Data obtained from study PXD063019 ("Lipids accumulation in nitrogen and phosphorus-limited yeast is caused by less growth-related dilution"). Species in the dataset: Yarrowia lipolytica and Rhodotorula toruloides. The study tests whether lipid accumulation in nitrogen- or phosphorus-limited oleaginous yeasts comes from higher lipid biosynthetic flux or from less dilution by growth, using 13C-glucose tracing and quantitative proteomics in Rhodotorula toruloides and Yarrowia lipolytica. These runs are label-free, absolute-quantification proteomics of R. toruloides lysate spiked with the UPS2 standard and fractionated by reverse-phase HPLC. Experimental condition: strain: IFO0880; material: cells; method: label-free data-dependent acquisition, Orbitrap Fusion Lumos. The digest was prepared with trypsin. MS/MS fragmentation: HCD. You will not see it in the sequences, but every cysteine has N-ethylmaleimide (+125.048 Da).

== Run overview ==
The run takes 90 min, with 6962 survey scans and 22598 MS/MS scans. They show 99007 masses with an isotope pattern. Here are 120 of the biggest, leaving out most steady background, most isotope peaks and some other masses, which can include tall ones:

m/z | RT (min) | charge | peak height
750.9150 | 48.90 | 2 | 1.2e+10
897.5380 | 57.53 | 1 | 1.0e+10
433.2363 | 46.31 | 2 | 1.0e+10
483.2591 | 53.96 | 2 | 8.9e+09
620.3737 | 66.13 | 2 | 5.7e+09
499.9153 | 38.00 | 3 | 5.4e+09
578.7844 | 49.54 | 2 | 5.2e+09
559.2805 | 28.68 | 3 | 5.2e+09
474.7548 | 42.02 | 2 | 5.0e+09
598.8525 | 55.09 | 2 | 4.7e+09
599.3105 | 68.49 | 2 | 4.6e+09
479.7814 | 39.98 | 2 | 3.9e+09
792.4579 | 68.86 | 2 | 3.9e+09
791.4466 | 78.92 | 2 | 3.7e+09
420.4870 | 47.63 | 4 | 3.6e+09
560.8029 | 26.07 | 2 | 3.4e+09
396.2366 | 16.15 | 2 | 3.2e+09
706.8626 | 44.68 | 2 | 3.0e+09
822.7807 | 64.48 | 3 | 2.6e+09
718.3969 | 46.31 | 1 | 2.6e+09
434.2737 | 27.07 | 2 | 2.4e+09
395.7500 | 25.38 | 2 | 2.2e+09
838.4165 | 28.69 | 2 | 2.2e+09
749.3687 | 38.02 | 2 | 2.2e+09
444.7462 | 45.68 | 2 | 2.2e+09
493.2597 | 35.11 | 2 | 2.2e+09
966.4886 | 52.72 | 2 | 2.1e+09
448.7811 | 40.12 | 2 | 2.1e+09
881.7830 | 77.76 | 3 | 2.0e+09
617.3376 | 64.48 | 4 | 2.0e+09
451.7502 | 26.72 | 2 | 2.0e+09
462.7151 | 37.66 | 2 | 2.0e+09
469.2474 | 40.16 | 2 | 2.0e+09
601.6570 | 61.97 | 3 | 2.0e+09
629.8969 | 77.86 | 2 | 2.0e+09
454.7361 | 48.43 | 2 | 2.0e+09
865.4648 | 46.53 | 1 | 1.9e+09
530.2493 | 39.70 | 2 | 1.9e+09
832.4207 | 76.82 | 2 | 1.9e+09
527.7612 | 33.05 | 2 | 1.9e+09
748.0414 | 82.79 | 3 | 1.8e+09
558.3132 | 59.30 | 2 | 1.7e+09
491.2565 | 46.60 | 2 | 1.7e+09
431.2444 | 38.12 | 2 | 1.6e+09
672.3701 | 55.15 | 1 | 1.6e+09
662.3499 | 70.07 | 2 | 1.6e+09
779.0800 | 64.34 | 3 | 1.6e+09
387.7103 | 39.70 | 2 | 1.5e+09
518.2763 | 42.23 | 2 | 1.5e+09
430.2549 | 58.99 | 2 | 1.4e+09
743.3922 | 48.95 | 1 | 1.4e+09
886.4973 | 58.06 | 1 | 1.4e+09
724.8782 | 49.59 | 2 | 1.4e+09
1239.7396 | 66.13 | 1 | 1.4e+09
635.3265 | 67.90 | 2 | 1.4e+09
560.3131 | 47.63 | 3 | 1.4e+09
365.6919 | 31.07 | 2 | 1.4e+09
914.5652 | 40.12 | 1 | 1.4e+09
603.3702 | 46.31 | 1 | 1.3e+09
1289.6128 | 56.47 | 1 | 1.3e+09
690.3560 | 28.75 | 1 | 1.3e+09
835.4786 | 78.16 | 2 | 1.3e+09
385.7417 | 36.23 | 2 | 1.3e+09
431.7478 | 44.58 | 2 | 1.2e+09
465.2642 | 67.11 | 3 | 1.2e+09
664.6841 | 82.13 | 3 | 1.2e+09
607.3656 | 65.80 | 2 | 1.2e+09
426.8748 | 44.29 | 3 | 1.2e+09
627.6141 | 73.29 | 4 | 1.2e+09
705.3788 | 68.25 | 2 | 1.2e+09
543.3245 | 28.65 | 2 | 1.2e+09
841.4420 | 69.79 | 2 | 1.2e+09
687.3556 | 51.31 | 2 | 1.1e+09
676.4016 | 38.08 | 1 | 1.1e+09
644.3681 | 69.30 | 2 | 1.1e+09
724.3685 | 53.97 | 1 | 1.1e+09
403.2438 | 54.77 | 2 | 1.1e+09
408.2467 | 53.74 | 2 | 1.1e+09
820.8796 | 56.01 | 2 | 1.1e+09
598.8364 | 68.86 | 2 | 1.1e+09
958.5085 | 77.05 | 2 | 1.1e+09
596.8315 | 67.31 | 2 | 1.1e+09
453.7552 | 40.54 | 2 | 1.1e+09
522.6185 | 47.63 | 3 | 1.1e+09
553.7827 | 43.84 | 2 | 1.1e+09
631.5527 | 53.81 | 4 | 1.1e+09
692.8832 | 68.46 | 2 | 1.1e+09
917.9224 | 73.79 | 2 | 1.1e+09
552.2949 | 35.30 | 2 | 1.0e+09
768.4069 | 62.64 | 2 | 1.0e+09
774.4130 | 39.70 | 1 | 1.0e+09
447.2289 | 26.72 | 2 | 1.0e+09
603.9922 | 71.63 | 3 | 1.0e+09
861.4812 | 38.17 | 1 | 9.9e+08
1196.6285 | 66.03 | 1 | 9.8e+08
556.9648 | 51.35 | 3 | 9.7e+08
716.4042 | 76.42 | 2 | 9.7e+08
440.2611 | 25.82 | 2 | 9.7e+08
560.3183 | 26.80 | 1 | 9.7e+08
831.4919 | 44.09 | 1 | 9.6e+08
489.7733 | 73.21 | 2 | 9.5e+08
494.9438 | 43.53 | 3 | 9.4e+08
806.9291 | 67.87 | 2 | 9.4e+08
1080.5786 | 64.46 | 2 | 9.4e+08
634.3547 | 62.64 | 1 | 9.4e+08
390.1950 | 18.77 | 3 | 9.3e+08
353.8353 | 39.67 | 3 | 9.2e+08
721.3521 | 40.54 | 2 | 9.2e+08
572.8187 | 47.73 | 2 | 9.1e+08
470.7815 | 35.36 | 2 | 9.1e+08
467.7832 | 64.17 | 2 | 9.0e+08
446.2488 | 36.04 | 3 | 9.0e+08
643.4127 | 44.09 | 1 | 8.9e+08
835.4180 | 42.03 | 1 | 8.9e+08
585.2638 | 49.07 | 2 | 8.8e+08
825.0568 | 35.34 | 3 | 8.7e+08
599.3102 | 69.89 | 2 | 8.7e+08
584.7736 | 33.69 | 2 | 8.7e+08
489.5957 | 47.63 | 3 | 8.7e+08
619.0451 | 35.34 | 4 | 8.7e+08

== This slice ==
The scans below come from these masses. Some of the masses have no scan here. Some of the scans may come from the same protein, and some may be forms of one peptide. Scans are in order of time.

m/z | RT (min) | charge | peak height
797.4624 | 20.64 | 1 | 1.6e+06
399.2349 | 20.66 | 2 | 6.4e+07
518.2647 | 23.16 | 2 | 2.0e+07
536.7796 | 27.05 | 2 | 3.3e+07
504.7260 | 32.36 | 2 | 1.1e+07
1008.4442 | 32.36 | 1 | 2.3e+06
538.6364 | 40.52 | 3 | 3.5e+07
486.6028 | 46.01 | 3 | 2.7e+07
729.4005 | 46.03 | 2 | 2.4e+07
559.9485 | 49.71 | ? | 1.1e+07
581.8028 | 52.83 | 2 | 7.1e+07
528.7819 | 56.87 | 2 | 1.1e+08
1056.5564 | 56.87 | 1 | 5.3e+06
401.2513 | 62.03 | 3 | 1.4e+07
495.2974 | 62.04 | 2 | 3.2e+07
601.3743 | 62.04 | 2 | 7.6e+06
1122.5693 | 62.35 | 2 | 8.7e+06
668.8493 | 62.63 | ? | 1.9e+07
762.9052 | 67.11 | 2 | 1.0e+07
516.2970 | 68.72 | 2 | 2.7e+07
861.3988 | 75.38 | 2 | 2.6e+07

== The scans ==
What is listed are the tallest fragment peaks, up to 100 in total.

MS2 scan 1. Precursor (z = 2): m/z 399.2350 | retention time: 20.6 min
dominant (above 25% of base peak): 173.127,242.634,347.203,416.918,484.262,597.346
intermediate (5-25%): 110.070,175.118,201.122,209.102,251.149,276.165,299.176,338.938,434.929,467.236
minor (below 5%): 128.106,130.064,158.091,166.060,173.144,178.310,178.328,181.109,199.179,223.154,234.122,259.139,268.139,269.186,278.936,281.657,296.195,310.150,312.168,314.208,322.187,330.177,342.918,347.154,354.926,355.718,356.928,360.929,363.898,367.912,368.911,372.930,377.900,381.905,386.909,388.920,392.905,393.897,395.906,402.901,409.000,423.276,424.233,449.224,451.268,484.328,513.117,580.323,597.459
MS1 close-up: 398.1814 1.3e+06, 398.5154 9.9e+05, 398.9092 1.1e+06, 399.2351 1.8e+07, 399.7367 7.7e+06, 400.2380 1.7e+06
Possible identities:
1) SLLHATR | 99%
Labelled peaks: 110.070 -> imm H | 158.091 -> y1-NH3 | 173.127 -> a2 | 175.118 -> y1 | 181.109 -> int HA-CO | 201.122 -> b2 | 209.102 -> int HA | 223.154 -> int LH-CO | 234.122 -> y4-NH3^2 | 242.634 -> y4^2 | 251.149 -> int LH | 259.139 -> y2-NH3 | 276.165 -> y2 | 296.195 -> b3-H2O | 299.176 -> y5^2 | 310.150 -> int HAT | 314.208 -> b3 | 322.187 -> int LHA | 330.177 -> y3-NH3 | 347.203 -> y3 | 355.718 -> y6^2 | 451.268 -> b4 | 467.236 -> y4-NH3 | 484.262 -> y4 | 580.323 -> y5-NH3 | 597.346 -> y5

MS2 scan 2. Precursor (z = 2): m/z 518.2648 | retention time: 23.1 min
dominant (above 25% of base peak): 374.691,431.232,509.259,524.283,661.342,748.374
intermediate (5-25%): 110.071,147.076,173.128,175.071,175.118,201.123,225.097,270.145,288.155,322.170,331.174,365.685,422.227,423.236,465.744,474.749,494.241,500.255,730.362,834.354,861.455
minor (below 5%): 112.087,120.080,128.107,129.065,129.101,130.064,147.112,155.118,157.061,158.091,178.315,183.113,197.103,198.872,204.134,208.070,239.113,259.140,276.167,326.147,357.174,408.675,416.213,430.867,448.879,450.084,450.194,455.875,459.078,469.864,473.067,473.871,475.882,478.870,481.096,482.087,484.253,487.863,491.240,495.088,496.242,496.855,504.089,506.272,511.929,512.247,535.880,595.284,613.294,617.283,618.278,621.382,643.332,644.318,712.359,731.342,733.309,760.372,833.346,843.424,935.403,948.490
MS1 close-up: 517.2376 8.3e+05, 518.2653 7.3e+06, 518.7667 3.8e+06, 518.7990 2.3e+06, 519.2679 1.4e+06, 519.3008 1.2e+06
Possible identities:
1) SSISHTFTR | 65%
2) SSLSHTFTR | 35%
I/L variants: identical fragment masses.
Labelled peaks for the first candidate: 110.071 -> imm H | 112.087 -> imm R-NH3 | 120.080 -> imm F | 147.076 -> a2 | 157.061 -> b2-H2O | 158.091 -> y1-NH3 | 173.128 -> int SI-CO | 175.071 -> b2 | 175.118 -> y1 | 183.113 -> int SI-H2O | 197.103 -> int SH-CO | 201.123 -> int SI | 225.097 -> int SH | 239.113 -> int HT | 259.140 -> y2-NH3 | 270.145 -> b3-H2O | 276.167 -> y2 | 288.155 -> b3 | 322.170 -> y5-H2O^2 | 326.147 -> int SHT | 331.174 -> y5^2 | 357.174 -> b4-H2O | 365.685 -> y6-H2O^2 | 374.691 -> y6^2 | 422.227 -> y7-H2O^2 | 423.236 -> y3 | 431.232 -> y7^2 | 465.744 -> y8-H2O^2 | 474.749 -> y8^2 | 484.253 -> a5 | 494.241 -> b5-H2O | 506.272 -> y4-H2O | 509.259 -> p-H2O^2 | 512.247 -> b5 | 524.283 -> y4 | 595.284 -> b6-H2O | 613.294 -> b6 | 643.332 -> y5-H2O | 644.318 -> y5-NH3 | 661.342 -> y5 | 730.362 -> y6-H2O | 731.342 -> y6-NH3 | 748.374 -> y6 | 861.455 -> y7 | 948.490 -> y8

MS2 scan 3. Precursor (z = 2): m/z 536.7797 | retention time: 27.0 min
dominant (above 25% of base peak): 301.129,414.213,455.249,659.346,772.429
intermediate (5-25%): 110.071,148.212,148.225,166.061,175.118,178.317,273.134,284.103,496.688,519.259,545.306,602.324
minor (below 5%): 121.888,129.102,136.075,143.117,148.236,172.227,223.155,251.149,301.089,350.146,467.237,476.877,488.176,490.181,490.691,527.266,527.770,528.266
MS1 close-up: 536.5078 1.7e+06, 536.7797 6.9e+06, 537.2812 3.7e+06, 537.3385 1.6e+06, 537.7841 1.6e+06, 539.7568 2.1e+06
Possible identities:
1) YHLGGPSSVR | 99%
Labelled peaks: 110.071 -> imm H | 136.075 -> imm Y | 175.118 -> y1 | 223.155 -> int HL-CO | 251.149 -> int HL | 273.134 -> a2 | 301.129 -> b2 | 414.213 -> b3 | 455.249 -> y9^2 | 527.770 -> p-H2O^2 | 545.306 -> y5 | 602.324 -> y6 | 659.346 -> y7 | 772.429 -> y8

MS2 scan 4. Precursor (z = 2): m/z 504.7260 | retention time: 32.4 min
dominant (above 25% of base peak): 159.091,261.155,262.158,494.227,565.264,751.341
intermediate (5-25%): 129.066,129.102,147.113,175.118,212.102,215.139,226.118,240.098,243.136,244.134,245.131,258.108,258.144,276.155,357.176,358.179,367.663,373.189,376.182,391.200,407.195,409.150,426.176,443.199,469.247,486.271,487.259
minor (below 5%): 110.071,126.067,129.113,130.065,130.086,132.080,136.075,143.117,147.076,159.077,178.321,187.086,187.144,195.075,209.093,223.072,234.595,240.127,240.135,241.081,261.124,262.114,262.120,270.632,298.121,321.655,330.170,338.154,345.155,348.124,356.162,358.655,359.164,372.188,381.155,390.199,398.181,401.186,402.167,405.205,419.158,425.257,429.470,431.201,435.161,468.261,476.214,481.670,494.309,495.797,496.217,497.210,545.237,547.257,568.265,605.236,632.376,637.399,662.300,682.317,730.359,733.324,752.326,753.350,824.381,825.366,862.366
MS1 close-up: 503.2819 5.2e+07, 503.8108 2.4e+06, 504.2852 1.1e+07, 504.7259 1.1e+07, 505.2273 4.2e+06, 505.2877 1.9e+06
Possible identities:
1) EQWASMEK | 98%
Labelled peaks: 129.102 -> y1-H2O | 130.086 -> y1-NH3 | 147.113 -> y1 | 159.091 -> imm W | 240.098 -> b2-H2O | 241.081 -> b2-NH3 | 258.108 -> b2 | 258.144 -> y2-H2O | 276.155 -> y2 | 345.155 -> int WAS | 348.124 -> int SME | 367.663 -> y6-NH3^2 | 407.195 -> y3 | 419.158 -> int ASME | 426.176 -> b3-H2O | 431.201 -> y7-H2O^2 | 476.214 -> y4-H2O | 494.227 -> y4 | 496.217 -> p-NH3^2 | 497.210 -> b4-H2O | 547.257 -> y5-H2O | 565.264 -> y5 | 751.341 -> y6

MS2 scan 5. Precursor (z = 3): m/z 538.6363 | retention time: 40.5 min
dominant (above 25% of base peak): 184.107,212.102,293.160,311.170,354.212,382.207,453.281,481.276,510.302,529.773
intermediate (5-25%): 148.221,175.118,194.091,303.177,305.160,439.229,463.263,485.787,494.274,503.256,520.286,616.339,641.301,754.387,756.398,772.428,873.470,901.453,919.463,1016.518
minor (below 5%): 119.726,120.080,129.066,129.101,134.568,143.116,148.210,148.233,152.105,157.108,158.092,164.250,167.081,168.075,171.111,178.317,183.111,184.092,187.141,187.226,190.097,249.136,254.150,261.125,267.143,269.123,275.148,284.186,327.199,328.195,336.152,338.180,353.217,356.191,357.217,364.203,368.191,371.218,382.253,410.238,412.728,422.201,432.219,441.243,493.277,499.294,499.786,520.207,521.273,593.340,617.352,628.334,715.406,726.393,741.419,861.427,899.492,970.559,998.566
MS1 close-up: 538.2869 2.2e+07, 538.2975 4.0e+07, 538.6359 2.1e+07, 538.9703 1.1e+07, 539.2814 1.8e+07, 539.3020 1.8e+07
Possible identities:
1) RKVDELTGVIAEQR | 90%
Labelled peaks: 157.108 -> y1-H2O | 158.092 -> y1-NH3 | 175.118 -> y1 | 303.177 -> y2 | 371.218 -> b6^2 | 412.728 -> b7-H2O^2 | 432.219 -> y3 | 441.243 -> b8-H2O^2 | 499.294 -> b4 | 499.786 -> b9^2 | 503.256 -> y4 | 616.339 -> y5 | 628.334 -> b5 | 715.406 -> y6 | 741.419 -> b6 | 772.428 -> y7 | 873.470 -> y8 | 899.492 -> b8 | 970.559 -> a9 | 998.566 -> b9

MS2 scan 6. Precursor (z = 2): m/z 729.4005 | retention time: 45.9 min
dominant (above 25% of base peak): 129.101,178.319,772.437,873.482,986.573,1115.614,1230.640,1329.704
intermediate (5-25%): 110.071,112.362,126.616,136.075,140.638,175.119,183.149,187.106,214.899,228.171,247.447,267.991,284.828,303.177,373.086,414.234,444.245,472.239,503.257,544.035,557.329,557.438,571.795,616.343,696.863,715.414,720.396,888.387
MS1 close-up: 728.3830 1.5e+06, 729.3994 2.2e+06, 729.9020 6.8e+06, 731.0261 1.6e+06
Relative to scan 5, this peptide measures about 156.10 Da lighter. The peaks in common include scan 5's y1, y2, y4, y5, y6, y7 and y8. Shifted by that mass: that scan's b5 to 472.239 (b4 here).
Possible identities:
1) KVDELTGVIAEQR | 99%
Labelled peaks: 175.119 -> y1 | 228.171 -> b2 | 303.177 -> y2 | 444.245 -> a4 | 472.239 -> b4 | 503.257 -> y4 | 616.343 -> y5 | 715.414 -> y6 | 720.396 -> p-H2O^2 | 772.437 -> y7 | 873.482 -> y8 | 986.573 -> y9 | 1115.614 -> y10 | 1230.640 -> y11 | 1329.704 -> y12

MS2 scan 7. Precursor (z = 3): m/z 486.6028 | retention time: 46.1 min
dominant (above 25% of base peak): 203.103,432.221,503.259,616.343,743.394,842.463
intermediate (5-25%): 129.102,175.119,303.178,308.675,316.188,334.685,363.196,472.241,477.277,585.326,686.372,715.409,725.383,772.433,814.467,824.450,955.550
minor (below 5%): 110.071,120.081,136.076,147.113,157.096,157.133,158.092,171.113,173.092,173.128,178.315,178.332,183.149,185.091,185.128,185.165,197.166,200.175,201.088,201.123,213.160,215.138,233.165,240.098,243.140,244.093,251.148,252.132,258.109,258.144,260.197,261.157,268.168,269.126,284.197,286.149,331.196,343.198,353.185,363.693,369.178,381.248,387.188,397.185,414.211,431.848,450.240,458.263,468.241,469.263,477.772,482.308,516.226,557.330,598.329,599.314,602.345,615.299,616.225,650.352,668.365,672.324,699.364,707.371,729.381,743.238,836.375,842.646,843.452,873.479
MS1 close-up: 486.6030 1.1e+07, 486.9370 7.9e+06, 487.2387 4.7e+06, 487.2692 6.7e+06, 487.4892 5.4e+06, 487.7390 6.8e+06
The same neutral mass as scan 6, at another charge and at about the same time. Shared peaks include that scan's b4, y1, y2, y4, y5, y6, y7 and y8.
Possible identities:
1) KVDELTGVIAEQR | 99%
Labelled peaks: 129.102 -> int GV-CO | 157.096 -> int GV | 157.133 -> int IA-CO | 158.092 -> y1-NH3 | 173.092 -> int AE-CO | 175.119 -> y1 | 185.128 -> int IA | 185.165 -> int VI-CO | 200.175 -> a2 | 201.088 -> int AE | 213.160 -> int VI | 215.138 -> int LT | 240.098 -> int EQ-H2O | 252.132 -> y4^2 | 258.109 -> int EQ | 258.144 -> int TGV | 284.197 -> int VIA | 286.149 -> y2-NH3 | 303.178 -> y2 | 308.675 -> y5^2 | 334.685 -> b6-H2O^2 | 343.198 -> b3 | 363.196 -> b7-H2O^2 | 414.211 -> y3-H2O | 432.221 -> y3 | 472.241 -> b4 | 503.259 -> y4 | 557.330 -> a5 | 585.326 -> b5 | 598.329 -> y5-H2O | 599.314 -> y5-NH3 | 616.343 -> y5 | 668.365 -> b6-H2O | 686.372 -> b6 | 715.409 -> y6 | 725.383 -> b7-H2O | 743.394 -> b7 | 772.433 -> y7 | 814.467 -> a8 | 824.450 -> b8-H2O | 842.463 -> b8 | 873.479 -> y8 | 955.550 -> b9

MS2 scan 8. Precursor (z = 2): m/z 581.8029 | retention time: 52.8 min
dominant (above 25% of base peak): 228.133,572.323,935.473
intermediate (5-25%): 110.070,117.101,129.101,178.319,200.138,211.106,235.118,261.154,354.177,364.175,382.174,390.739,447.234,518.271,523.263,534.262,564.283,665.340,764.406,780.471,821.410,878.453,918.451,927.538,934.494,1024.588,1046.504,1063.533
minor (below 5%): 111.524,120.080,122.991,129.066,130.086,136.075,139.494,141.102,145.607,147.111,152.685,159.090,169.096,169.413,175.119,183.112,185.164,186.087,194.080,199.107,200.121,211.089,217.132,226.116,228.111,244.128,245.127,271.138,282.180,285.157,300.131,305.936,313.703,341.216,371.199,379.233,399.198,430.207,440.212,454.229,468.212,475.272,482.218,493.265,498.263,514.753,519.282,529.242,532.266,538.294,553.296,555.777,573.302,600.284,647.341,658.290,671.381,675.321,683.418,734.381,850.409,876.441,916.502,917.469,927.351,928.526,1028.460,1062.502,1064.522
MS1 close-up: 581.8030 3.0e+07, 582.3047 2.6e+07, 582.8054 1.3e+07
Possible identities:
1) VQGNVFAWNK | 99%
Labelled peaks: 120.080 -> imm F | 129.101 -> y1-H2O | 130.086 -> y1-NH3 | 147.111 -> y1 | 159.090 -> imm W | 186.087 -> int QG | 200.138 -> a2 | 211.106 -> b2-NH3 | 228.133 -> b2 | 244.128 -> y2-NH3 | 261.154 -> y2 | 271.138 -> int GNV | 285.157 -> b3 | 300.131 -> int QGN | 382.174 -> b4-NH3 | 399.198 -> b4 | 430.207 -> y3-NH3 | 447.234 -> y3 | 498.263 -> b5 | 518.271 -> y4 | 532.266 -> y9^2 | 665.340 -> y5 | 764.406 -> y6 | 878.453 -> y7 | 918.451 -> y8-NH3 | 935.473 -> y8 | 1046.504 -> y9-NH3 | 1063.533 -> y9

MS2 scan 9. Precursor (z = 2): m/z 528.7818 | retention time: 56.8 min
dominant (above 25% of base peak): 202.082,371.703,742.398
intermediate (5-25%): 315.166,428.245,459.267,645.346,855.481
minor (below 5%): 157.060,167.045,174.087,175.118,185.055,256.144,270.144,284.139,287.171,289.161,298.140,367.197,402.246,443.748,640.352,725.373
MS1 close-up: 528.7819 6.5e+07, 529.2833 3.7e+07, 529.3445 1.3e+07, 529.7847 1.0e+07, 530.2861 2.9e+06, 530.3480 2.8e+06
Possible identities:
1) SNLPWGLNR | 99%
Labelled peaks: 174.087 -> a2 | 175.118 -> y1 | 185.055 -> b2-NH3 | 202.082 -> b2 | 256.144 -> int PW-CO | 284.139 -> int PW | 287.171 -> a3 | 289.161 -> y2 | 298.140 -> b3-NH3 | 315.166 -> b3 | 371.703 -> y6^2 | 402.246 -> y3 | 428.245 -> y7^2 | 459.267 -> y4 | 645.346 -> y5 | 725.373 -> y6-NH3 | 742.398 -> y6 | 855.481 -> y7

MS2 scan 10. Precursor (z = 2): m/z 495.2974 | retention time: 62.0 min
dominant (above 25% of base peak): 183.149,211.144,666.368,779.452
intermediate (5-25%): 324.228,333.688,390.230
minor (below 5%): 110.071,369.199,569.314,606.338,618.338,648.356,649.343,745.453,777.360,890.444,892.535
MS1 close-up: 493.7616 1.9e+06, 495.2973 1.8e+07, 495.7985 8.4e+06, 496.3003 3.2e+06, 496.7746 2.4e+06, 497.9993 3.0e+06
Possible identities:
1) PIIPSLHGR | 99%
Labelled peaks: 110.071 -> imm H | 183.149 -> a2 | 211.144 -> b2 | 324.228 -> b3 | 333.688 -> y6^2 | 369.199 -> y3 | 390.230 -> y7^2 | 569.314 -> y5 | 648.356 -> y6-H2O | 649.343 -> y6-NH3 | 666.368 -> y6 | 779.452 -> y7 | 892.535 -> y8

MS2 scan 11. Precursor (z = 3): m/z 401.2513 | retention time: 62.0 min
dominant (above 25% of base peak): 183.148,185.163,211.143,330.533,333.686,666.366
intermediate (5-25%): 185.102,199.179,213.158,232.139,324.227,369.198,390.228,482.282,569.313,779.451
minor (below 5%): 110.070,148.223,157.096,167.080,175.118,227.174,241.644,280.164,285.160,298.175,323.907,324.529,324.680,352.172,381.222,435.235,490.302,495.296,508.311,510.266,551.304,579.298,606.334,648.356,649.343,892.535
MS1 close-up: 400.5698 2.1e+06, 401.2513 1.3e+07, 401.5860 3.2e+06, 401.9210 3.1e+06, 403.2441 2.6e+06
Compared with scan 10, the neutral mass is about 212.15 Da heavier. The two peak together, so the shorter may have broken off the longer in the ion source. The peaks in common include scan 10's y3, y5, y6, y6^2, y7, y7^2 and y8.
Possible identities:
1) LVPIIPSLHGR | 99%
Labelled peaks: 110.070 -> imm H | 175.118 -> y1 | 183.148 -> int PI-CO | 185.102 -> y3^2 | 185.163 -> a2 | 199.179 -> int II-CO | 211.143 -> int PI | 213.158 -> b2 | 227.174 -> int II | 232.139 -> y2 | 241.644 -> y4^2 | 280.164 -> int IPS-H2O | 285.160 -> y5^2 | 298.175 -> int IPS | 324.227 -> int PII | 324.680 -> y6-H2O^2 | 330.533 -> y9^3 | 333.686 -> y6^2 | 352.172 -> y3-NH3 | 369.198 -> y3 | 381.222 -> y7-H2O^2 | 390.228 -> y7^2 | 435.235 -> int PSLH | 482.282 -> y4 | 495.296 -> y9^2 | 508.311 -> int PIIPS | 551.304 -> y5-H2O | 569.313 -> y5 | 648.356 -> y6-H2O | 649.343 -> y6-NH3 | 666.366 -> y6 | 779.451 -> y7 | 892.535 -> y8

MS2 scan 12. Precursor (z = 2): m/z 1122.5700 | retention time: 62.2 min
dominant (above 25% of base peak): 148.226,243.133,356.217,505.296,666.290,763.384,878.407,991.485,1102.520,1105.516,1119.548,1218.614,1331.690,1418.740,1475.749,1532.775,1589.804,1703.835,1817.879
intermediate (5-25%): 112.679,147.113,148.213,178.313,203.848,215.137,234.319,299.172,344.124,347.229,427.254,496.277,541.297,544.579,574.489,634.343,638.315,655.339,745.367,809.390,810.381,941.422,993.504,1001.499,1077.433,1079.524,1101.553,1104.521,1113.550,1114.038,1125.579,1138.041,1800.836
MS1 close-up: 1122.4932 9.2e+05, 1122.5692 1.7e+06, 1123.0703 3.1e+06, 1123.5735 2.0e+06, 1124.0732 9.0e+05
Possible identities:
1) IELANNGGGSIVQIDEEGTTVK | 99%
Labelled peaks: 147.113 -> y1 | 215.137 -> a2 | 243.133 -> b2 | 299.172 -> int LAN | 347.229 -> y3 | 356.217 -> b3 | 427.254 -> b4 | 505.296 -> y5 | 541.297 -> b5 | 634.343 -> y6 | 638.315 -> b6-NH3 | 655.339 -> b6 | 745.367 -> y7-H2O | 763.384 -> y7 | 878.407 -> y8 | 991.485 -> y9 | 1001.499 -> y20^2 | 1101.553 -> y10-H2O | 1102.520 -> y10-NH3 | 1113.550 -> p-H2O^2 | 1114.038 -> p-NH3^2 | 1119.548 -> y10 | 1125.579 -> b12 | 1218.614 -> y11 | 1331.690 -> y12 | 1418.740 -> y13 | 1475.749 -> y14 | 1532.775 -> y15 | 1589.804 -> y16 | 1703.835 -> y17 | 1800.836 -> y18-NH3 | 1817.879 -> y18

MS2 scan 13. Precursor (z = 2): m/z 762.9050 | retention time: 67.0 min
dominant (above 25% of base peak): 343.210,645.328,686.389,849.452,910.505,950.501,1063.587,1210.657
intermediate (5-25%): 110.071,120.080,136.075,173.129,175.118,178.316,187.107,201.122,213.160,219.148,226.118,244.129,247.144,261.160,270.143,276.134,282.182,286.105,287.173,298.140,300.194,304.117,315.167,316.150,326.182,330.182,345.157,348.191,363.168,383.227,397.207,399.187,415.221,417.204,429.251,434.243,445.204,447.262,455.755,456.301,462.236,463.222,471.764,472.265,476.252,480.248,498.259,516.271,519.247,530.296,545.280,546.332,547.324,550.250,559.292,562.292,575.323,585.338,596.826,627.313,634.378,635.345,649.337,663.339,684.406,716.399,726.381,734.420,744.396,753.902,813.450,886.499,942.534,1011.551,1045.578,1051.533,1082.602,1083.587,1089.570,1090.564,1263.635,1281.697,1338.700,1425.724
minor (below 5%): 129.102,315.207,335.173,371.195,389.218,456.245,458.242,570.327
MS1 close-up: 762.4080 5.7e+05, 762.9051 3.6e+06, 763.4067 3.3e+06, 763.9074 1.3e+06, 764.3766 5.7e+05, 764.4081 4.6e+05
Possible identities:
1) VSGAFLTYTEIPAR | 99%
Labelled peaks: 120.080 -> imm F | 136.075 -> imm Y | 175.118 -> y1 | 187.107 -> b2 | 226.118 -> b3-H2O | 244.129 -> b3 | 261.160 -> int FL | 276.134 -> int GAF | 282.182 -> int IPA | 287.173 -> a4 | 315.167 -> b4 | 326.182 -> y3-NH3 | 343.210 -> y3 | 363.168 -> int SGAF | 389.218 -> int GAFL | 434.243 -> a5 | 456.301 -> y4 | 462.236 -> b5 | 547.324 -> a6 | 575.323 -> b6 | 585.338 -> y5 | 596.826 -> y10-H2O^2 | 686.389 -> y6 | 753.902 -> p-H2O^2 | 849.452 -> y7 | 950.501 -> y8 | 1045.578 -> y9-H2O | 1063.587 -> y9 | 1210.657 -> y10 | 1281.697 -> y11 | 1338.700 -> y12 | 1425.724 -> y13

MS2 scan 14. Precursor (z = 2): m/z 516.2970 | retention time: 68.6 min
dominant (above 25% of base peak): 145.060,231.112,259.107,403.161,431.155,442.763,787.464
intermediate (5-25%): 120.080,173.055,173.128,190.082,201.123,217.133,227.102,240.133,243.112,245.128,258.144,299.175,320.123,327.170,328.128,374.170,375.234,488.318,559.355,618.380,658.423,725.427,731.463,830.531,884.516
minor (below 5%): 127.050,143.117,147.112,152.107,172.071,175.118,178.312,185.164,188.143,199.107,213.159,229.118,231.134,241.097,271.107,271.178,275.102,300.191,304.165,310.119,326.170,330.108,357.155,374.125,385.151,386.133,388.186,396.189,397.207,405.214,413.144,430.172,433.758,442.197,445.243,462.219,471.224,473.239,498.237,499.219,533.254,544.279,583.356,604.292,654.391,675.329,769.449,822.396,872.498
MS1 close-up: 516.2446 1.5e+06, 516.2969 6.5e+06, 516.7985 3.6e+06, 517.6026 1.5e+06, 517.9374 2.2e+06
Possible identities:
1) FPEVALSLR | 99%
Labelled peaks: 120.080 -> imm F | 175.118 -> y1 | 217.133 -> a2 | 245.128 -> b2 | 271.178 -> y2-NH3 | 326.170 -> int PEV | 374.170 -> b3 | 375.234 -> y3 | 397.207 -> int PEVA | 433.758 -> y8-H2O^2 | 442.763 -> y8^2 | 445.243 -> a4 | 473.239 -> b4 | 488.318 -> y4 | 544.279 -> b5 | 559.355 -> y5 | 658.423 -> y6 | 769.449 -> y7-H2O | 787.464 -> y7 | 884.516 -> y8

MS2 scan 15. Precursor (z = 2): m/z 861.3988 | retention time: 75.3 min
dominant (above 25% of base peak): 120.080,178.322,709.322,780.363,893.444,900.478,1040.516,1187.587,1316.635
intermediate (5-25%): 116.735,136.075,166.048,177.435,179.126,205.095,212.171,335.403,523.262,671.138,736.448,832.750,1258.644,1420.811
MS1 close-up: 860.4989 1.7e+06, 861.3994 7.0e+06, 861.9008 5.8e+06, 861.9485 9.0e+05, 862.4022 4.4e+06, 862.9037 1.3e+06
Possible identities:
1) FGNSEFFIAGESFGGR | 99%
Labelled peaks: 120.080 -> imm F | 205.095 -> b2 | 523.262 -> y5 | 709.322 -> y7 | 780.363 -> y8 | 893.444 -> y9 | 1040.516 -> y10 | 1187.587 -> y11 | 1316.635 -> y12

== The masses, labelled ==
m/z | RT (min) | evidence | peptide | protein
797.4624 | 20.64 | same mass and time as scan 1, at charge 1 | SLLHATR | DEAD/DEAH box helicase domain protein (A0A2T0A2I0)
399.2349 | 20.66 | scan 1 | SLLHATR | DEAD/DEAH box helicase domain protein (A0A2T0A2I0)
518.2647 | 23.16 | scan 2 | SSISHTFTR (I or L uncertain) | DEAD/DEAH box helicase domain protein (A0A2T0A2I0)
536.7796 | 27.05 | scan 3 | YHLGGPSSVR | DEAD/DEAH box helicase domain protein (A0A2T0A2I0)
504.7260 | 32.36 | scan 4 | EQWASMEK | Kinesin-like protein (A0A0K3C9B0)
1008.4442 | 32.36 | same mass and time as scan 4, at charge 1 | EQWASMEK | Kinesin-like protein (A0A0K3C9B0)
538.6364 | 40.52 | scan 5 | RKVDELTGVIAEQR | 60S ribosomal protein L36 (A0A061B474)
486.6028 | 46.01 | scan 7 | KVDELTGVIAEQR | 60S ribosomal protein L36 (A0A061B474)
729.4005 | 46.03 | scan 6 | KVDELTGVIAEQR | 60S ribosomal protein L36 (A0A061B474)
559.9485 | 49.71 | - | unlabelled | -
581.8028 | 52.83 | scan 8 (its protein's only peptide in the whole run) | VQGNVFAWNK | Putative GNAT family acetyltransferase (A0A0K3CQW1) (rests on one peptide)
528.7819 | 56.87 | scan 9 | SNLPWGLNR | 60S ribosomal protein L36 (A0A061B474)
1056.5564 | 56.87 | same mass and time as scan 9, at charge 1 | SNLPWGLNR | 60S ribosomal protein L36 (A0A061B474)
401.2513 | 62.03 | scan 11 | LVPIIPSLHGR | Uncharacterized protein (A0A0K3CQ01)
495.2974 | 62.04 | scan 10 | PIIPSLHGR | Uncharacterized protein (A0A0K3CQ01)
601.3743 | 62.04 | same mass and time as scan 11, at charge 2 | LVPIIPSLHGR | Uncharacterized protein (A0A0K3CQ01)
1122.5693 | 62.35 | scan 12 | IELANNGGGSIVQIDEEGTTVK | Kinesin-like protein (A0A0K3C9B0)
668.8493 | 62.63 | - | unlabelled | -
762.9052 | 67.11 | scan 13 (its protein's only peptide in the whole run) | VSGAFLTYTEIPAR | Gti1/Pac2 family-domain containing protein (A0A2T0A038) (rests on one peptide)
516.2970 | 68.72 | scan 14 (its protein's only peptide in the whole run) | FPEVALSLR | Putative NIT2-nitrilase (A0A2T0AG57) (rests on one peptide)
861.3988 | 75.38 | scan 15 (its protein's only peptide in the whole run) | FGNSEFFIAGESFGGR | carboxypeptidase C (A0A2T0AJ22) (rests on one peptide)

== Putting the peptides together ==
- Scans 1, 2 and 3: 3 peptides of DEAD/DEAH box helicase domain protein (AAT19DRAFT_9539, A0A2T0A2I0). These scans cover residues 222-228, 402-410 and 483-492 of its 616 residues.
- Scans 4 and 12: 2 peptides of Kinesin-like protein (FGENESH: predicted gene_3.616, A0A0K3C9B0). These scans cover residues 19-40 and 388-395 of its 951 residues.
- Scans 5, 6, 7 and 9: 3 peptides of 60S ribosomal protein L36 (FGENESH: predicted gene_11.77, A0A061B474). These scans cover residues 5-13 and 85-98 of its 102 residues.
- Scans 10 and 11: 2 peptides of Uncharacterized protein (FGENESH: predicted gene_9.468, A0A0K3CQ01). These scans cover residues 48-58 of its 298 residues.